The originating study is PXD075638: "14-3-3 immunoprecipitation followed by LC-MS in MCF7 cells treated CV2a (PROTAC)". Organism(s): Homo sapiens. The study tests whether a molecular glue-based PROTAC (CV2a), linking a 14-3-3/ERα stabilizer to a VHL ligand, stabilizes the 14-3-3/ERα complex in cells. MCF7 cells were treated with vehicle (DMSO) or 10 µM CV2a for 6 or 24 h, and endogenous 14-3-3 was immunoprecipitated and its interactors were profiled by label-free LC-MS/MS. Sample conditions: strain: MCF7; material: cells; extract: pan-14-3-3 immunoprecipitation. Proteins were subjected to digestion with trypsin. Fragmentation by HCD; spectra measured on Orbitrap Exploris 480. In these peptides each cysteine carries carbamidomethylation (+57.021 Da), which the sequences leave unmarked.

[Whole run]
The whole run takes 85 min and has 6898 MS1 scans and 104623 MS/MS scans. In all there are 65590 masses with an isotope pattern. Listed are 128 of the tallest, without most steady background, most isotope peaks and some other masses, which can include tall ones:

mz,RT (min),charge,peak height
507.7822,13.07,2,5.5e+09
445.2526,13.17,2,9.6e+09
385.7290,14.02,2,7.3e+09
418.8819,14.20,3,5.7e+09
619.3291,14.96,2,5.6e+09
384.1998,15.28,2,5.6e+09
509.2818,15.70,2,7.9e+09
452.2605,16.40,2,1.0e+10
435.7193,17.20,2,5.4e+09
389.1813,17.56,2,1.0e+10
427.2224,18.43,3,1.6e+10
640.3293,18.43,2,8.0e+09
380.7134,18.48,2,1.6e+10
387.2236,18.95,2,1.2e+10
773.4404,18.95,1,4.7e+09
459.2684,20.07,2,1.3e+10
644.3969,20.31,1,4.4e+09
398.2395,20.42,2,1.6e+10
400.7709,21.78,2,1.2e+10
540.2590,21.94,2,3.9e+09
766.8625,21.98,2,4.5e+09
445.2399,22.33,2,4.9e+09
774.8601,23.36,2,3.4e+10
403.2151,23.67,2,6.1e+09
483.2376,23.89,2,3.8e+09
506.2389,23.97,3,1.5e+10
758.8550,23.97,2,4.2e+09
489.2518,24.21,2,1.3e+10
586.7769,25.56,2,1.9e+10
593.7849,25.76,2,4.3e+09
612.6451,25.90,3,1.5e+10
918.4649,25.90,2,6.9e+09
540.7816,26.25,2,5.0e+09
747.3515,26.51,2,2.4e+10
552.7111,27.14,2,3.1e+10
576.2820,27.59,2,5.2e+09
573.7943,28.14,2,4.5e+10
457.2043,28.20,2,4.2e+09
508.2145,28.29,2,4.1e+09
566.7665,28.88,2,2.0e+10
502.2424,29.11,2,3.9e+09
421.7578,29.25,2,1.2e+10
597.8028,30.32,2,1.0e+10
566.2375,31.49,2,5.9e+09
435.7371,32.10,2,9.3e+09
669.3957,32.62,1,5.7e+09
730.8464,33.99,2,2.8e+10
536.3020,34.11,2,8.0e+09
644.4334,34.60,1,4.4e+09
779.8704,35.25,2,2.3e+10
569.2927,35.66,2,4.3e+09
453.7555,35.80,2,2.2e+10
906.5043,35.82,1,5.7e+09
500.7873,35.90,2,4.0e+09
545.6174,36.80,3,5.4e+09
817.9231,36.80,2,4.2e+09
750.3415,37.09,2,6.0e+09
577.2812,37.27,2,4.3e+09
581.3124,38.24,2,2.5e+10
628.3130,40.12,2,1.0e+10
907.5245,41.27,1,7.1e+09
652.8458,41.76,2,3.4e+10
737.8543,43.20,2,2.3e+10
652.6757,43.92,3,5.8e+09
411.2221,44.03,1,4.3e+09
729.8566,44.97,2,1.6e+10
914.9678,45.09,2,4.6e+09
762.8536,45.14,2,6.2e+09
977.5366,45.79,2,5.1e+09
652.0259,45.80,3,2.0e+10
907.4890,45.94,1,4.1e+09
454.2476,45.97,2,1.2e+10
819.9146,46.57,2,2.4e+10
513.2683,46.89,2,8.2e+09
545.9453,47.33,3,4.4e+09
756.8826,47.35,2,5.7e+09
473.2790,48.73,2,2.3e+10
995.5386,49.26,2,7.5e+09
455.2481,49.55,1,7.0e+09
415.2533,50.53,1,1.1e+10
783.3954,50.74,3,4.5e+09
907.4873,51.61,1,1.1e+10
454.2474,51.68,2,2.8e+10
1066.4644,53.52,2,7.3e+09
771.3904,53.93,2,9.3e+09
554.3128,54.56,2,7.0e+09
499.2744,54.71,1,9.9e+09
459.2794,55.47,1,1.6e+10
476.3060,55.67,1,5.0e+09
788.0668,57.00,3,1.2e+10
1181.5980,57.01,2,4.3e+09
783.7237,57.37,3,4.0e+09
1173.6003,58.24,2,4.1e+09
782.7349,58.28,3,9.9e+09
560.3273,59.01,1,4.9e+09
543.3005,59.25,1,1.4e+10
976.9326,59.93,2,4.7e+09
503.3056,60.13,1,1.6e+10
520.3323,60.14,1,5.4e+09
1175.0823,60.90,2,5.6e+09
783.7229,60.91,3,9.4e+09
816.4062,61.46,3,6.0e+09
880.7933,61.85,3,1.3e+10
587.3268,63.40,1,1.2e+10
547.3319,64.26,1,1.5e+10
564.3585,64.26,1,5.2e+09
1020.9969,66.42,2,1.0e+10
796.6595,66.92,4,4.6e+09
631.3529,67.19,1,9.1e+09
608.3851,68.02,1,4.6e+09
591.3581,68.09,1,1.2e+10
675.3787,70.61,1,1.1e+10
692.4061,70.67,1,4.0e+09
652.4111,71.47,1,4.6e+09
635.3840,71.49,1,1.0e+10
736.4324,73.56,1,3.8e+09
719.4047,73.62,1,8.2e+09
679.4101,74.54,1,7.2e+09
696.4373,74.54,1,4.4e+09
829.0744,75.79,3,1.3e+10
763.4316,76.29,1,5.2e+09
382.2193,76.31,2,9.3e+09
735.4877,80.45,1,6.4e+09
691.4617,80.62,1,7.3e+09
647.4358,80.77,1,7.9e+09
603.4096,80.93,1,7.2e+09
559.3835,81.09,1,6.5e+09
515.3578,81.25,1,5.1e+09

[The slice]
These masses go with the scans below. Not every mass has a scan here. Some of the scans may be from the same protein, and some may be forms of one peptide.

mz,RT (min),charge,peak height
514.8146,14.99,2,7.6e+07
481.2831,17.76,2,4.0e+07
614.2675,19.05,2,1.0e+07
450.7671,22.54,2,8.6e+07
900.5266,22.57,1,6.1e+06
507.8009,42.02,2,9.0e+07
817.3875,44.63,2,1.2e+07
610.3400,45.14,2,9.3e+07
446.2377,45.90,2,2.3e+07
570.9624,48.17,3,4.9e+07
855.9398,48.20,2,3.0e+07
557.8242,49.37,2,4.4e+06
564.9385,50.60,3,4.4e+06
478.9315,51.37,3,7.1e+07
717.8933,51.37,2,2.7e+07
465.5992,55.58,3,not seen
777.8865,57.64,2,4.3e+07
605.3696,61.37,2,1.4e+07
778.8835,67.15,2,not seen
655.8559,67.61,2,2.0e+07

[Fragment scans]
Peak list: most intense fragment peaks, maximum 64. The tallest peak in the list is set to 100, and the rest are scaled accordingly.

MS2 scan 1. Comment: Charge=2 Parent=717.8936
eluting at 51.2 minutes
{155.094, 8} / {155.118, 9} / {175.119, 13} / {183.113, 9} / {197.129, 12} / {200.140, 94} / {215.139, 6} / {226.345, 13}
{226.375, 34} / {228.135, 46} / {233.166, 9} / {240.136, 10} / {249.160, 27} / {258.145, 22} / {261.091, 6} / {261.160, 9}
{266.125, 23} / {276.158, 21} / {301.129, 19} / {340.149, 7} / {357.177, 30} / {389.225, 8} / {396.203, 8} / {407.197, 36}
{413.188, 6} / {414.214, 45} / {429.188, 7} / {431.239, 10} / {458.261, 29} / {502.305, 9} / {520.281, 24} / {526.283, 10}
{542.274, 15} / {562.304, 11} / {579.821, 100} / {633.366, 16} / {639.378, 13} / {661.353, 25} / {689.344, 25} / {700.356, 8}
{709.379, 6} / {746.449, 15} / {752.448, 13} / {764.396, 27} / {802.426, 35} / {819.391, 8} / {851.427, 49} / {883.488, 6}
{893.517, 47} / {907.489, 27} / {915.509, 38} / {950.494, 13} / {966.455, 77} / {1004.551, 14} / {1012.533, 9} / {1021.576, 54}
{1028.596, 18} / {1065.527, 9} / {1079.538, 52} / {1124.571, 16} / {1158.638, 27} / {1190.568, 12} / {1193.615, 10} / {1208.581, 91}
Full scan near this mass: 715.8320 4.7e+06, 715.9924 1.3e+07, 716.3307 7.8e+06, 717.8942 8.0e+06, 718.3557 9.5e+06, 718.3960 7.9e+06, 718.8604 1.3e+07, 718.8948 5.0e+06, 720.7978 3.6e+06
Candidates, best first:
* IYHQFIIIMEK | high
Interpreted peaks: 276.158 y2, 407.197 y3, 520.281 y4, 633.366 y5, 746.449 y6, 893.517 y7, 1021.576 y8, 1158.638 y9, 579.821 y9^2, 661.353 y10^2, 414.214 b3, 542.274 b4, 689.344 b5, 802.426 b6, 915.509 b7, 458.261 b7^2, 1028.596 b8, 258.145 y2-18, 1004.551 y8-17, 396.203 b3-18, 249.160 a2, 709.379 prec-17^2, 233.166 internal FI-28, 261.091 internal ME, 261.160 internal FI, 266.125 internal HQ, 301.129 internal YH, 429.188 internal YHQ, 502.305 internal QFII
Likely interfering peptide: NIEIDSPYEISR, 2+, precursor 718.35. Ions: 175.119 y1, 228.135 b2, 357.177 b3, 764.396 y6, 851.427 y7, 966.455 y8, 1079.538 y9, 1208.581 y10

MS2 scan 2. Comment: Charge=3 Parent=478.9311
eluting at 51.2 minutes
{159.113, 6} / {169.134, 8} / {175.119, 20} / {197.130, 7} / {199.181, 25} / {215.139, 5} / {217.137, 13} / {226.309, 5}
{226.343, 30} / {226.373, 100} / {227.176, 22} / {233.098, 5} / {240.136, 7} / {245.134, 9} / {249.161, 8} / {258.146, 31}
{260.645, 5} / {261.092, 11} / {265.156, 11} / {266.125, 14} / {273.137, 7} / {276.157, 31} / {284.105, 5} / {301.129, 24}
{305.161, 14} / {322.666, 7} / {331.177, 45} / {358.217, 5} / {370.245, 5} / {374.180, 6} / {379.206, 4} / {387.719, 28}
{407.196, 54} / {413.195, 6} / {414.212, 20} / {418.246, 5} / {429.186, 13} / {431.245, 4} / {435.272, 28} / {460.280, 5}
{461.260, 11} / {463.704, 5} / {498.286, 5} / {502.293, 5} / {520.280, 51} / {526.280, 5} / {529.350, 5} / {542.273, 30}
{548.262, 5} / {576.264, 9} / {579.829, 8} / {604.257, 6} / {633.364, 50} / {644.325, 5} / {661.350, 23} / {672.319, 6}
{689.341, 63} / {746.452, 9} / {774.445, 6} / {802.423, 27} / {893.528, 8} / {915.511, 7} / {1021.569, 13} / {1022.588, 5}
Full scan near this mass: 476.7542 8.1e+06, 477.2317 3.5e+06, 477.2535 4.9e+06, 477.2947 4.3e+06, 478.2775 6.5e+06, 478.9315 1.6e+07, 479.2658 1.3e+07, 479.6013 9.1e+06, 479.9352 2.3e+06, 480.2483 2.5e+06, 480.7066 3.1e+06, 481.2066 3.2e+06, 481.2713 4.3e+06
The same neutral mass as scan 1, at another charge and at about the same time. The peaks in common include that scan's y3, y4, y5, y6, y7, y8, y9^2 and y10^2.
Candidates, best first:
* IYHQFIIIMEK | high
Interpreted peaks: 276.157 y2, 407.196 y3, 520.280 y4, 260.645 y4^2, 633.364 y5, 746.452 y6, 893.528 y7, 1021.569 y8, 579.829 y9^2, 661.350 y10^2, 414.212 b3, 542.273 b4, 689.341 b5, 802.423 b6, 915.511 b7, 258.146 y2-18, 502.293 y8-18^2, 672.319 b5-17, 249.161 a2, 199.181 internal II-28, 217.137 internal IM-28, 227.176 internal II, 233.098 internal ME-28, 245.134 internal IM, 261.092 internal ME, 266.125 internal HQ, 273.137 internal YH-28, 301.129 internal YH, 358.217 internal IIM, 413.195 internal HQF, 429.186 internal YHQ, 526.280 internal HQFI

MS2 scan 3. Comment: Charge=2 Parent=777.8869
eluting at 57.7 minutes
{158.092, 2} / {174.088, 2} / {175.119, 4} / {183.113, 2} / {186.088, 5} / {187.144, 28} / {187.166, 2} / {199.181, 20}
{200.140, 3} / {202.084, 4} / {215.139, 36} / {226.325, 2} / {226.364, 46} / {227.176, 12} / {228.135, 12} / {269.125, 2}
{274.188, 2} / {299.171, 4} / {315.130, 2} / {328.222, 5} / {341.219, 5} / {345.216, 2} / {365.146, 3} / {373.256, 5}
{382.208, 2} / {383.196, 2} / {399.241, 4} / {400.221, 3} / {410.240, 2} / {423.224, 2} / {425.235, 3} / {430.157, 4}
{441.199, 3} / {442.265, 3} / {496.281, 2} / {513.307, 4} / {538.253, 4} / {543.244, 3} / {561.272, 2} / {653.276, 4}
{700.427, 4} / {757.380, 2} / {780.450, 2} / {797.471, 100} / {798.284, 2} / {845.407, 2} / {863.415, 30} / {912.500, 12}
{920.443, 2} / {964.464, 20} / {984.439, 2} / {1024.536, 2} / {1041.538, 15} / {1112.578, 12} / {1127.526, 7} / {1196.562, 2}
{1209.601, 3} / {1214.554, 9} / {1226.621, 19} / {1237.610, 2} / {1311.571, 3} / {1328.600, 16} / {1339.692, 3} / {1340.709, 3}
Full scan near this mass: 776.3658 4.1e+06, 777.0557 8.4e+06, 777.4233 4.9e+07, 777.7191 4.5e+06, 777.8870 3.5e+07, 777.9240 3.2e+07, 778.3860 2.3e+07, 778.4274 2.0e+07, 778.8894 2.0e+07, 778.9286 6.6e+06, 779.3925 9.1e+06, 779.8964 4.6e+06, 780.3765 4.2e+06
Candidates, best first:
* ILNSYTPIDDFEK | high
Interpreted peaks: 423.224 y3, 538.253 y4, 653.276 y5, 863.415 y7, 964.464 y8, 1127.526 y9, 1214.554 y10, 1328.600 y11, 227.176 b2, 341.219 b3, 845.407 y7-18, 1311.571 y11-17, 410.240 b4-18, 199.181 a2, 365.146 internal NSY, 441.199 internal PIDD

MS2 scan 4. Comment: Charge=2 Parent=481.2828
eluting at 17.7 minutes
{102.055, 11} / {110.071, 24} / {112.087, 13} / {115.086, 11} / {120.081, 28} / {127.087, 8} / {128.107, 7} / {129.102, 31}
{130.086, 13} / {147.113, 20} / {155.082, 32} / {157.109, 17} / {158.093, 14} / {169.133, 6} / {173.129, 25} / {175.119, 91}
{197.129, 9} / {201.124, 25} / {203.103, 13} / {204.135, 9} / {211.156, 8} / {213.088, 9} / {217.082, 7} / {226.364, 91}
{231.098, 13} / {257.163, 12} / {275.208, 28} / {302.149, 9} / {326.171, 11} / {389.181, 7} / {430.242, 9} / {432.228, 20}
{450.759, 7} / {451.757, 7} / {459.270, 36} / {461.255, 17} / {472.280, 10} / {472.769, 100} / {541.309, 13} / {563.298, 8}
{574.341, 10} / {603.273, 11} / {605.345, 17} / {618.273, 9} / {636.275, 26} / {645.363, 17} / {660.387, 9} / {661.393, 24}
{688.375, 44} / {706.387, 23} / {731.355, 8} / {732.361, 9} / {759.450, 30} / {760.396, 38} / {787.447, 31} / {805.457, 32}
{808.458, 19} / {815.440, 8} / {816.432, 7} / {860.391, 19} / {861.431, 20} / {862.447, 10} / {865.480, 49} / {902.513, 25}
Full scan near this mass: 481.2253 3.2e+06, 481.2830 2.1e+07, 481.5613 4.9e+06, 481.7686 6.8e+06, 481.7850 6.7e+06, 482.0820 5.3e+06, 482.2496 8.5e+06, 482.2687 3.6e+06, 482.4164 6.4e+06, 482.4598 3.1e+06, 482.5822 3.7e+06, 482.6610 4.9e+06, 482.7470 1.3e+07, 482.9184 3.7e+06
Candidates, best first:
* RVTPSFVR | high
Interpreted peaks: 175.119 y1, 605.345 y5, 706.387 y6, 805.457 y7, 541.309 b5, 688.375 b6, 787.447 b7, 157.109 y1-18, 158.093 y1-17, 257.163 y2-17, 660.387 a6, 759.450 a7, 472.280 prec-18^2, 472.769 prec-17^2, 112.087 imm. R-17, 120.081 imm. F

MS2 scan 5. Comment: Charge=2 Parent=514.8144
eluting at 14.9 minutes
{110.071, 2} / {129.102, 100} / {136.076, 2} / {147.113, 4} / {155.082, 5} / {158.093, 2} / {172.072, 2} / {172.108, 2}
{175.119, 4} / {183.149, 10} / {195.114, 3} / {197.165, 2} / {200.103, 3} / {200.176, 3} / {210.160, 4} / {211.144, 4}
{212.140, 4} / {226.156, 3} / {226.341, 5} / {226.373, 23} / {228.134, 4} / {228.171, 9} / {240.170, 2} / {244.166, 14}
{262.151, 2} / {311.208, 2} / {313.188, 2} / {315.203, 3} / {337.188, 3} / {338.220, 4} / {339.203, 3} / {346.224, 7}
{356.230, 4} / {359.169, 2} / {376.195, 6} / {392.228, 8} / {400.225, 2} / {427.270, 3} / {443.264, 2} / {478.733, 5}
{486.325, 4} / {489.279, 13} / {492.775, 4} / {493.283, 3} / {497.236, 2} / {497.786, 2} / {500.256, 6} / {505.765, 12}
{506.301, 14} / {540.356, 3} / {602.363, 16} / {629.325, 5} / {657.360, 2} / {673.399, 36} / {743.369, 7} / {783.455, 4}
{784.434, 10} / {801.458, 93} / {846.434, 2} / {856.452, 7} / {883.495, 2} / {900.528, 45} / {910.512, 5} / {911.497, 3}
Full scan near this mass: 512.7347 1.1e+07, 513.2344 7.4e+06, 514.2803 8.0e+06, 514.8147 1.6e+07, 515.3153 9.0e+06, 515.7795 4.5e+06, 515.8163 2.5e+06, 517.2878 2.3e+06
Candidates, best first:
* KVQALLNSR | high
Interpreted peaks: 175.119 y1, 262.151 y2, 376.195 y3, 489.279 y4, 602.363 y5, 673.399 y6, 801.458 y7, 900.528 y8, 228.171 b2, 356.230 b3, 427.270 b4, 540.356 b5, 158.093 y1-17, 359.169 y3-17, 783.455 y7-18, 784.434 y7-17, 392.228 y7-18^2, 883.495 y8-17, 210.160 b2-18, 211.144 b2-17, 338.220 b3-18, 339.203 b3-17, 200.176 a2, 506.301 prec-17^2, 172.108 internal QA-28, 200.103 internal QA, 228.134 internal VQ, 313.188 internal QAL

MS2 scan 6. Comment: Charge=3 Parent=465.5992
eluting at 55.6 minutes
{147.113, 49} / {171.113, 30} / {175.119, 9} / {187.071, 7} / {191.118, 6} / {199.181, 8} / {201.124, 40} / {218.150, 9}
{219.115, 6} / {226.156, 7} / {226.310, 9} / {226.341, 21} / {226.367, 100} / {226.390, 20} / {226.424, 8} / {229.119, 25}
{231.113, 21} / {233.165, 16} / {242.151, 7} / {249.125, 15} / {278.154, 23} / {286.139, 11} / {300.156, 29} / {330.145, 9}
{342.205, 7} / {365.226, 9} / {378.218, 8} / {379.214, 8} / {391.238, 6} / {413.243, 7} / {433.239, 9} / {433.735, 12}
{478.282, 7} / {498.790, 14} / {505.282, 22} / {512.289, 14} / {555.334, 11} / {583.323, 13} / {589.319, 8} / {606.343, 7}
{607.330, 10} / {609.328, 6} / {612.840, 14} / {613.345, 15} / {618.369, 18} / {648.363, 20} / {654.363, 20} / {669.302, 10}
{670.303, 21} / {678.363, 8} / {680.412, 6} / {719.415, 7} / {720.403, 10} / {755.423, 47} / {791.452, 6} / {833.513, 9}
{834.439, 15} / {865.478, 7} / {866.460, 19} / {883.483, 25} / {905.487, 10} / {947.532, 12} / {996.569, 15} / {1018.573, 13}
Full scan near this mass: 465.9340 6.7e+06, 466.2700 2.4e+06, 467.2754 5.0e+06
Candidates, best first:
* VADLLQHINLMK | high
Interpreted peaks: 147.113 y1, 278.154 y2, 391.238 y3, 505.282 y4, 618.369 y5, 755.423 y6, 378.218 y6^2, 883.483 y7, 996.569 y8, 498.790 y8^2, 555.334 y9^2, 612.840 y10^2, 648.363 y11^2, 171.113 b2, 286.139 b3, 866.460 y7-17, 433.735 y7-17^2, 300.156 internal ADL, 342.205 internal DLL, 413.243 internal ADLL, 478.282 internal HINL, 613.345 y10^2 M+1

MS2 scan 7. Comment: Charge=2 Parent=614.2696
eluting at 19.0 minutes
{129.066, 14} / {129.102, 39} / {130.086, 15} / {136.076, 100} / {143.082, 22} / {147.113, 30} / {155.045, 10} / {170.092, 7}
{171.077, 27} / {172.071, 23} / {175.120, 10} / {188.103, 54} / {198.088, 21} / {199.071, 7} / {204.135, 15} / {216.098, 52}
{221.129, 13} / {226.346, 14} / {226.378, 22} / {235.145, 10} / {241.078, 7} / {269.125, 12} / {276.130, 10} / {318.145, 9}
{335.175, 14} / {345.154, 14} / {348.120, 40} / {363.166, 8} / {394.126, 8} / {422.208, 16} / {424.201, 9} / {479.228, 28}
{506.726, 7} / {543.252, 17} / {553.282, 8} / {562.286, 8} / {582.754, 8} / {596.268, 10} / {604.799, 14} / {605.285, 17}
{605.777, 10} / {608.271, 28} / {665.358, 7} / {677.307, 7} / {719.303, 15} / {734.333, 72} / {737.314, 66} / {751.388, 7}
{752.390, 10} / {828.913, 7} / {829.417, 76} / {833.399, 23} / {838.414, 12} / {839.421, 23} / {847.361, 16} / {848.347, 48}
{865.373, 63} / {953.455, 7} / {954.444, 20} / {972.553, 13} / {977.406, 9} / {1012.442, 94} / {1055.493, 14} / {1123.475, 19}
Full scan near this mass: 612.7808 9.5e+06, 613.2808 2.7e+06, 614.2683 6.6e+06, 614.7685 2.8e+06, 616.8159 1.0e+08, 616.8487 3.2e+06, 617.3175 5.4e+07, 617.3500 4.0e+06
Candidates, best first:
* NTFQEEGSGMK | high
Interpreted peaks: 147.113 y1, 335.175 y3, 422.208 y4, 479.228 y5, 608.271 y6, 737.314 y7, 865.373 y8, 1012.442 y9, 506.726 y9^2, 216.098 b2, 363.166 b3, 129.102 y1-18, 130.086 y1-17, 318.145 y3-17, 719.303 y7-18, 847.361 y8-18, 848.347 y8-17, 198.088 b2-18, 199.071 b2-17, 345.154 b3-18, 188.103 a2

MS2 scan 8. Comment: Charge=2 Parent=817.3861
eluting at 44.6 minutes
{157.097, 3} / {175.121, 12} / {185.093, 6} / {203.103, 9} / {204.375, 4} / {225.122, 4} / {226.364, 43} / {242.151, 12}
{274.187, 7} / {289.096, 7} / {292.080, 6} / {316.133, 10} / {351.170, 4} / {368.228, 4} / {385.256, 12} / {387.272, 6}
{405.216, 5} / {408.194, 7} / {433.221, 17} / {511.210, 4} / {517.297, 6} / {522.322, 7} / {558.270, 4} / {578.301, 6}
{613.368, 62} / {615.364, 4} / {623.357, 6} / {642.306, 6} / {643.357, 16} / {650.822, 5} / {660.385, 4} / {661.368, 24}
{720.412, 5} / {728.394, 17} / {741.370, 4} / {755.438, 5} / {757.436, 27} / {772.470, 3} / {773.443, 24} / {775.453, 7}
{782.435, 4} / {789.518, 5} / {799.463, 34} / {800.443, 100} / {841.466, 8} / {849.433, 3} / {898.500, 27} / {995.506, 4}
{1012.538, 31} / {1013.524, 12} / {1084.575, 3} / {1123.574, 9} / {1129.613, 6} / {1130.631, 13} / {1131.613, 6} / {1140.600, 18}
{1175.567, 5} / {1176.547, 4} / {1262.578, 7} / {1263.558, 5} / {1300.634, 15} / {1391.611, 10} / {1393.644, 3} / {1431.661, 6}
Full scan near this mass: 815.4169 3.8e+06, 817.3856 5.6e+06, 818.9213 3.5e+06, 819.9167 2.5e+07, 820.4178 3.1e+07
Candidates, best first:
* TTMCQNGLDPELVR | high
Interpreted peaks: 175.121 y1, 274.187 y2, 387.272 y3, 613.368 y5, 728.394 y6, 898.500 y8, 1012.538 y9, 1140.600 y10, 1300.634 y11, 650.822 y11^2, 1431.661 y12, 203.103 b2, 995.506 y9-17, 1123.574 y10-17, 642.306 y11-17^2, 185.093 b2-18, 316.133 b3-18

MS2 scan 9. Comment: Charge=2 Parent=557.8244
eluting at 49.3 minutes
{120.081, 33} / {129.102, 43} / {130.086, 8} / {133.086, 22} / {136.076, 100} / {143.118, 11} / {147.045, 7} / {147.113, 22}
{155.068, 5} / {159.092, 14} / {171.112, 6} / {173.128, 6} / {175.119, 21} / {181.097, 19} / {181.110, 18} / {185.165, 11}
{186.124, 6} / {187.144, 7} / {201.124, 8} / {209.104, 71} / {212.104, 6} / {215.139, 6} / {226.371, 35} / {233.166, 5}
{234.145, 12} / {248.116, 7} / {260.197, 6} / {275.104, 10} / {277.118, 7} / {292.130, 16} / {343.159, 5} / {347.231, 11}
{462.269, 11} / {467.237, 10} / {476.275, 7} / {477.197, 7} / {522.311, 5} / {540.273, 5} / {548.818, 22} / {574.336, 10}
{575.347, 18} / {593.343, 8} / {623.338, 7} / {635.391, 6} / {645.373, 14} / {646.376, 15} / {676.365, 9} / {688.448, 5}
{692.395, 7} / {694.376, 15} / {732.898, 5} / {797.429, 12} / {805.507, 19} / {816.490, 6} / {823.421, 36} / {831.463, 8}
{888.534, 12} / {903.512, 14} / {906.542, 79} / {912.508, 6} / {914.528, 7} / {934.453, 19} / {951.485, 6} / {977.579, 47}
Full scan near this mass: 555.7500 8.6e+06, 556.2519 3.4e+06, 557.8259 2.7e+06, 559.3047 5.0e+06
Candidates, best first:
* HATGLLSFIR | high
Interpreted peaks: 175.119 y1, 522.311 y4, 635.391 y5, 805.507 y7, 906.542 y8, 977.579 y9, 209.104 b2, 593.343 b6, 888.534 y8-18, 181.110 a2, 548.818 prec-18^2, 120.081 imm. F

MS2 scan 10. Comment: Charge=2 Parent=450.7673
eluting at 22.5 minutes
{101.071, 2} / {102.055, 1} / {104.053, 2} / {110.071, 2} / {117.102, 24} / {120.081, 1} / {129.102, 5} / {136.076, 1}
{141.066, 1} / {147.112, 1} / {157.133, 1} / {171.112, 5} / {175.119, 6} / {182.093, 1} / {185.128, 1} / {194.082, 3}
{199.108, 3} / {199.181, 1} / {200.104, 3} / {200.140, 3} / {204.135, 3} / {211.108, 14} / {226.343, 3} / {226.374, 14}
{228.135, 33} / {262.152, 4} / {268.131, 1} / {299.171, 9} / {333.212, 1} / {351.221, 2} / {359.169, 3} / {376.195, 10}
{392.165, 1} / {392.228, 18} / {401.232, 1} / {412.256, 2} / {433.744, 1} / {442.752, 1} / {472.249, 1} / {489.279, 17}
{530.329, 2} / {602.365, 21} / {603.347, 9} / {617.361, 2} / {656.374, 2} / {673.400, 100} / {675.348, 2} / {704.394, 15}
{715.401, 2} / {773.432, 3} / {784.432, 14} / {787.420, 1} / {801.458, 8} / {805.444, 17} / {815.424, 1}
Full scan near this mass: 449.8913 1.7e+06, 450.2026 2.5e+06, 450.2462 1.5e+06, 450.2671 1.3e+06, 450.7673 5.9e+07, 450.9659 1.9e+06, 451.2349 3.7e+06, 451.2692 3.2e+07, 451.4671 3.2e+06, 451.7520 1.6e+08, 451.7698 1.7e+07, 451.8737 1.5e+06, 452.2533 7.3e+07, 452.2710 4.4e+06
Against scan 5, the neutral mass is about 128.09 Da lighter. Recurring here: scan 5's y1, y2, y3, y4, y5, y6 and y7. Moved by the same mass: that scan's b3 to 228.135 (b2 here), b4 to 299.171 (b3 here), b5 to 412.256 (b4 here).
Candidates, best first:
* VQALLNSR | high
Interpreted peaks: 175.119 y1, 262.152 y2, 376.195 y3, 489.279 y4, 602.365 y5, 673.400 y6, 801.458 y7, 401.232 y7^2, 228.135 b2, 299.171 b3, 412.256 b4, 359.169 y3-17, 472.249 y4-17, 656.374 y6-17, 784.432 y7-17, 392.228 y7-18^2, 211.108 b2-17, 200.140 a2, 157.133 internal AL-28, 185.128 internal AL, 200.104 internal QA, 101.071 imm. Q

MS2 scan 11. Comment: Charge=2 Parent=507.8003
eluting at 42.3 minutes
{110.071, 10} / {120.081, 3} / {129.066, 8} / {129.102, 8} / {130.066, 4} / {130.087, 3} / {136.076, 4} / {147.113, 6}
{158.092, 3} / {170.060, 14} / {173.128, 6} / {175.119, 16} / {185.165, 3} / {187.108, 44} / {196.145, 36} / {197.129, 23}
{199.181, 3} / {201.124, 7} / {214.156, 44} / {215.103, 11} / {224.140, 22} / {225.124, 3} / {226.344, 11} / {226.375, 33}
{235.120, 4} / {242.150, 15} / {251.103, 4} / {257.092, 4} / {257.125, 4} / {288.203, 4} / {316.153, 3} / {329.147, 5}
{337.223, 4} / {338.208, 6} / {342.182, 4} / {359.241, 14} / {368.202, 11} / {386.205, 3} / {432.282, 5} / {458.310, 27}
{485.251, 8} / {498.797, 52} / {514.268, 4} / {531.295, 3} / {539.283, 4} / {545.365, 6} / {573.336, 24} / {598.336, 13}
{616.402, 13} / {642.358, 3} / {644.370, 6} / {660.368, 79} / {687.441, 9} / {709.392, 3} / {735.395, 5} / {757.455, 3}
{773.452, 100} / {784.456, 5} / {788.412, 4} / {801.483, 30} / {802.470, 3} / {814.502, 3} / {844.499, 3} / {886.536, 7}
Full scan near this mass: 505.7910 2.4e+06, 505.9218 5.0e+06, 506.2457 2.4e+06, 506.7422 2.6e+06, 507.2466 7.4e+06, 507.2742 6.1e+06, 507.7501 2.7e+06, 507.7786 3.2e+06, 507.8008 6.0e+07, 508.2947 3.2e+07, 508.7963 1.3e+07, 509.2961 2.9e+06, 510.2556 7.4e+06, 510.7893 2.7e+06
Candidates, best first:
* QILSDVAIR | high
Interpreted peaks: 175.119 y1, 288.203 y2, 359.241 y3, 458.310 y4, 573.336 y5, 660.368 y6, 773.452 y7, 886.536 y8, 242.150 b2, 158.092 y1-17, 642.358 y6-18, 224.140 b2-18, 225.124 b2-17, 337.223 b3-18, 338.208 b3-17, 539.283 b5-18, 709.392 b7-18, 214.156 a2, 498.797 prec-18^2, 173.128 internal LS-28, 187.108 internal DV-28, 201.124 internal LS, 215.103 internal DV, 316.153 internal LSD

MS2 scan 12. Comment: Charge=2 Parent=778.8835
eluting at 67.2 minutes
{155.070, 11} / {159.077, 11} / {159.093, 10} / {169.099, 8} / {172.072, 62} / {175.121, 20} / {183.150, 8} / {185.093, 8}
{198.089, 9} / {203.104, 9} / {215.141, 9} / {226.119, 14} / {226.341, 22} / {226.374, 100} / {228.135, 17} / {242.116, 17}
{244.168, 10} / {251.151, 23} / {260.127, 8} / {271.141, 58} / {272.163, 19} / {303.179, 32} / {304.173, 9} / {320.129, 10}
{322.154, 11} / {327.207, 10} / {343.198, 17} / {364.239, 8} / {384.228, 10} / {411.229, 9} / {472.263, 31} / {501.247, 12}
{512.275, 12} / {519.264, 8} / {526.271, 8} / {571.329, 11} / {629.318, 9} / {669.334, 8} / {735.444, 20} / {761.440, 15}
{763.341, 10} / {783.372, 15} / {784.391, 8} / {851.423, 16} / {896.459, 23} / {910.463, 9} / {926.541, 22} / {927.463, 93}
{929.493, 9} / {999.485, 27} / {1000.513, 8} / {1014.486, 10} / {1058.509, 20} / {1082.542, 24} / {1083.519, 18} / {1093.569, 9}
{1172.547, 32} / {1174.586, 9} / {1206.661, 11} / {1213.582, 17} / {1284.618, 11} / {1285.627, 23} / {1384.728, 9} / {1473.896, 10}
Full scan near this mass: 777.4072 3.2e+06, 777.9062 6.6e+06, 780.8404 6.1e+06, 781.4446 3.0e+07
Candidates, best first:
* SALAMWLNHLEDR with an M+1 precursor | fairly high
Interpreted peaks: 175.121 y1, 669.334 y5, 783.372 y6, 896.459 y7, 1082.542 y8, 1213.582 y9, 1284.618 y10, 159.077 b2, 272.163 b3, 343.198 b4, 244.168 a3, 159.093 imm. W, 1285.627 y10 M+1

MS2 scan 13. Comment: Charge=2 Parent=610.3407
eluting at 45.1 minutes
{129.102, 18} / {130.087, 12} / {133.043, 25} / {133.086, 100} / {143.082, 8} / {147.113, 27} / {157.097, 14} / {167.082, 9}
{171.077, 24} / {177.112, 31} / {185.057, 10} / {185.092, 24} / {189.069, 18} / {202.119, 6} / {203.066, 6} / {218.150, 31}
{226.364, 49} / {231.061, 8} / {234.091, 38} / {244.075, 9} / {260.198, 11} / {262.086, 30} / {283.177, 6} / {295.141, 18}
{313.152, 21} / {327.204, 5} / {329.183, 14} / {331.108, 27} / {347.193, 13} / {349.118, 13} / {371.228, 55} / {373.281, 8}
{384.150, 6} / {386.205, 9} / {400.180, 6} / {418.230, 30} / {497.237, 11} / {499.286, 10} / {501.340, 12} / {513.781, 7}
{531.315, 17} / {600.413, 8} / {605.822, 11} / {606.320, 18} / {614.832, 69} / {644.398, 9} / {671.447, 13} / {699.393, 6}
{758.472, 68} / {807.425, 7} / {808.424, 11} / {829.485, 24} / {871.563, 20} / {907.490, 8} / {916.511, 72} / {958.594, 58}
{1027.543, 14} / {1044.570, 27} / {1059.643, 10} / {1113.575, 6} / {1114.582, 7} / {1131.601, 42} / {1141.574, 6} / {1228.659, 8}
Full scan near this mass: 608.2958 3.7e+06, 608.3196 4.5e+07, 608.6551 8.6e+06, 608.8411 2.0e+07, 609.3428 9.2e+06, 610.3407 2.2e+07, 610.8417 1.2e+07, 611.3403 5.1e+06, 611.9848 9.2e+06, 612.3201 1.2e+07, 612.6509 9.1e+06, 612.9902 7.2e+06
Candidates, best first:
* CTSLSAVQIIK | high
Interpreted peaks: 147.113 y1, 260.198 y2, 373.281 y3, 501.340 y4, 600.413 y5, 671.447 y6, 758.472 y7, 871.563 y8, 958.594 y9, 1059.643 y10, 262.086 b2, 349.118 b3, 129.102 y1-18, 130.087 y1-17, 371.228 y7-17^2, 244.075 b2-18, 331.108 b3-18, 133.043 a1, 234.091 a2, 386.205 internal SAVQ

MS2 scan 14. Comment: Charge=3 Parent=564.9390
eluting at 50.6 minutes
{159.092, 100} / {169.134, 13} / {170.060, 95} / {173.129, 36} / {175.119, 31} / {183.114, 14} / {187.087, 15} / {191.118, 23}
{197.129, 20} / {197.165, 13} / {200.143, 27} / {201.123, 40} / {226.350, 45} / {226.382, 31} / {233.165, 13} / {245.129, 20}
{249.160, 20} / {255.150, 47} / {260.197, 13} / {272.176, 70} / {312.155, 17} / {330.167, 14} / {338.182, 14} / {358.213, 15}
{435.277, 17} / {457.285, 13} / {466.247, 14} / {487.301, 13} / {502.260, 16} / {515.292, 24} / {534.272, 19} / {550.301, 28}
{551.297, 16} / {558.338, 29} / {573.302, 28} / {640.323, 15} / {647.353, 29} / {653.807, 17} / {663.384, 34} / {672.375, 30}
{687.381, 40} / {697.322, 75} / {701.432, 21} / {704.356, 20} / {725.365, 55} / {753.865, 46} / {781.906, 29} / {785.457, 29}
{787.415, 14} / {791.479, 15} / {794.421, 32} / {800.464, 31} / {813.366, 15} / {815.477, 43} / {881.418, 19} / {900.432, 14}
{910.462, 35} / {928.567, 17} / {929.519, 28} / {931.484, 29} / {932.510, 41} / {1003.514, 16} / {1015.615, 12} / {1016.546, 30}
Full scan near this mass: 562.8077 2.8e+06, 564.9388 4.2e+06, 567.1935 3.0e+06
Candidates, best first:
* WLSNTCHFLNCLK | high
Interpreted peaks: 260.197 y2, 534.272 y4, 647.353 y5, 794.421 y6, 931.484 y7, 466.247 y7^2, 653.807 y10^2, 697.322 y11^2, 753.865 y12^2, 272.176 a2, 159.092 imm. W

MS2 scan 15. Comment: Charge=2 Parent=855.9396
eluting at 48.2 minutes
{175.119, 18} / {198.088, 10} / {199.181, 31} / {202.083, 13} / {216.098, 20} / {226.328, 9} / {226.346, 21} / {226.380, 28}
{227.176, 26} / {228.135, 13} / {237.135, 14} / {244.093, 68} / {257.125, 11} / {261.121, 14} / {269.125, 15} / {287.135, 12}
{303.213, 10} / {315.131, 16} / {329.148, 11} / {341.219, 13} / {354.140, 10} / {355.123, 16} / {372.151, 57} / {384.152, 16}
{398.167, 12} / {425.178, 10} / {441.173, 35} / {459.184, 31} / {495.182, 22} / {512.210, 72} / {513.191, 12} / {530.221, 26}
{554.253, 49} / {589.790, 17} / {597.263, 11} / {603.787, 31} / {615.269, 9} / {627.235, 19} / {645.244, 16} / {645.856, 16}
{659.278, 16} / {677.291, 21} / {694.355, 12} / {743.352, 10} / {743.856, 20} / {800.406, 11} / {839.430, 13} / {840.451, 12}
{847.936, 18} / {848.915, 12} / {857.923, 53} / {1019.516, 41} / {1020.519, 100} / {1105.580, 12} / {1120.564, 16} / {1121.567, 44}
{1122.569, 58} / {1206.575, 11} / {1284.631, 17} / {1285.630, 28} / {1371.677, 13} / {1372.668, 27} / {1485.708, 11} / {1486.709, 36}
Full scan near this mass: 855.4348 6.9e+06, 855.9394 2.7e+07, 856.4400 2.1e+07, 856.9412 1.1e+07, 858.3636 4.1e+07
Against scan 3, the neutral mass is about 156.11 Da heavier. Recurring here: that scan's b2 and b3. Moved by the same mass: scan 3's y4 to 694.355 (y5 here), y7 to 1019.516 (y8 here), y8 to 1120.564 (y9 here).
Candidates, best first:
* ILNSYTPIDDFEKR | fairly high
Interpreted peaks: 175.119 y1, 303.213 y2, 694.355 y5, 1019.516 y8, 1120.564 y9, 227.176 b2, 341.219 b3, 199.181 a2

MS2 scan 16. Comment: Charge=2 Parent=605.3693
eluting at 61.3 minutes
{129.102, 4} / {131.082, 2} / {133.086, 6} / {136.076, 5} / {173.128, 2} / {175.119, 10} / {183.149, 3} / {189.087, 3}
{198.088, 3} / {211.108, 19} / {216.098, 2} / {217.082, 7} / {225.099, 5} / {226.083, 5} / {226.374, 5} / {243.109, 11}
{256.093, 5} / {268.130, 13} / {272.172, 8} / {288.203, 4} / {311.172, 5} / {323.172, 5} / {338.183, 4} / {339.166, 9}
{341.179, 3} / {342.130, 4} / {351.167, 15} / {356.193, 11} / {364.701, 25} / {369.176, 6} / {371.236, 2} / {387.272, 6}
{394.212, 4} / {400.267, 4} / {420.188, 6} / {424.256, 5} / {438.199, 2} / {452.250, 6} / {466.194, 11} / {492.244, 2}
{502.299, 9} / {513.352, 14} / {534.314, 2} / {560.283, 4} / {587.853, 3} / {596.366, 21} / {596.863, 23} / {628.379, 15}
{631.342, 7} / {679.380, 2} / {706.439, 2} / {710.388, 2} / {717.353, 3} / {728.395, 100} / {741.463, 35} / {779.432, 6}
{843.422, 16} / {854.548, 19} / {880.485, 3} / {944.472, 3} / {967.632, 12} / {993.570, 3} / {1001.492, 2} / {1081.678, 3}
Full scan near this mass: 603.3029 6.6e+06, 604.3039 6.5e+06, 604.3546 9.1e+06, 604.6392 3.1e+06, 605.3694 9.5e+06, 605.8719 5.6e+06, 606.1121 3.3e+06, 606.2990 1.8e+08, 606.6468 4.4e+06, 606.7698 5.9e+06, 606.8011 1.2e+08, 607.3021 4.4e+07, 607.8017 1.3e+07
Candidates, best first:
* QNLILDLKPR | high
Interpreted peaks: 175.119 y1, 272.172 y2, 400.267 y3, 513.352 y4, 628.379 y5, 741.463 y6, 371.236 y6^2, 854.548 y7, 967.632 y8, 1081.678 y9, 243.109 b2, 356.193 b3, 225.099 b2-18, 226.083 b2-17, 338.183 b3-18, 339.166 b3-17, 452.250 b4-17, 679.380 b6-18, 596.366 prec-18^2, 596.863 prec-17^2

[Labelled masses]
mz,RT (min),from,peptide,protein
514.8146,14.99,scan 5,KVQALLNSR,MYO5C
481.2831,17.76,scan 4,RVTPSFVR,MYO5C
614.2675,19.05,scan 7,NTFQEEGSGMK,SAMD4A
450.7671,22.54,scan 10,VQALLNSR,MYO5C
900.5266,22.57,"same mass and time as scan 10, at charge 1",VQALLNSR,MYO5C
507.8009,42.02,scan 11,QILSDVAIR,MYO5C
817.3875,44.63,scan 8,TTMCQNGLDPELVR,MYO5C
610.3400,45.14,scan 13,CTSLSAVQIIK,MYO5C
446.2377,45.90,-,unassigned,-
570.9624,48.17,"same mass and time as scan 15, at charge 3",ILNSYTPIDDFEKR,MYO5C
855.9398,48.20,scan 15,ILNSYTPIDDFEKR,MYO5C
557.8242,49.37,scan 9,HATGLLSFIR,PTPRK
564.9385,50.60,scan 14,WLSNTCHFLNCLK,MYO5C
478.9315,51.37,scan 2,IYHQFIIIMEK,MYO5C
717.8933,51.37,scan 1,IYHQFIIIMEK,MYO5C
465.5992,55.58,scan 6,VADLLQHINLMK,PTPRK
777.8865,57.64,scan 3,ILNSYTPIDDFEK,MYO5C
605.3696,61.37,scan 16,QNLILDLKPR,MYO5C
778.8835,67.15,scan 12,SALAMWLNHLEDR with an M+1 precursor,SAMD4A
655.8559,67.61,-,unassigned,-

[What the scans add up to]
- Scans 1, 2, 3, 4, 5, 8, 10, 11, 13, 14, 15 and 16: 11 peptides of Unconventional myosin-Vc (MYO5C, Q9NQX4). These scans cover residues 1376-1385, 1444-1456, 1487-1506, 1560-1573 and 1658-1698 of its 1742 residues.
- Scans 6 and 9: 2 peptides of Receptor-type tyrosine-protein phosphatase kappa (PTPRK, Q15262). These scans cover residues 869-880 and 1056-1065 of its 1439 residues.
- Scans 7 and 12: 2 peptides of Protein Smaug homolog 1 (SAMD4A, Q9UPU9). These scans cover residues 141-153 and 316-326 of its 718 residues.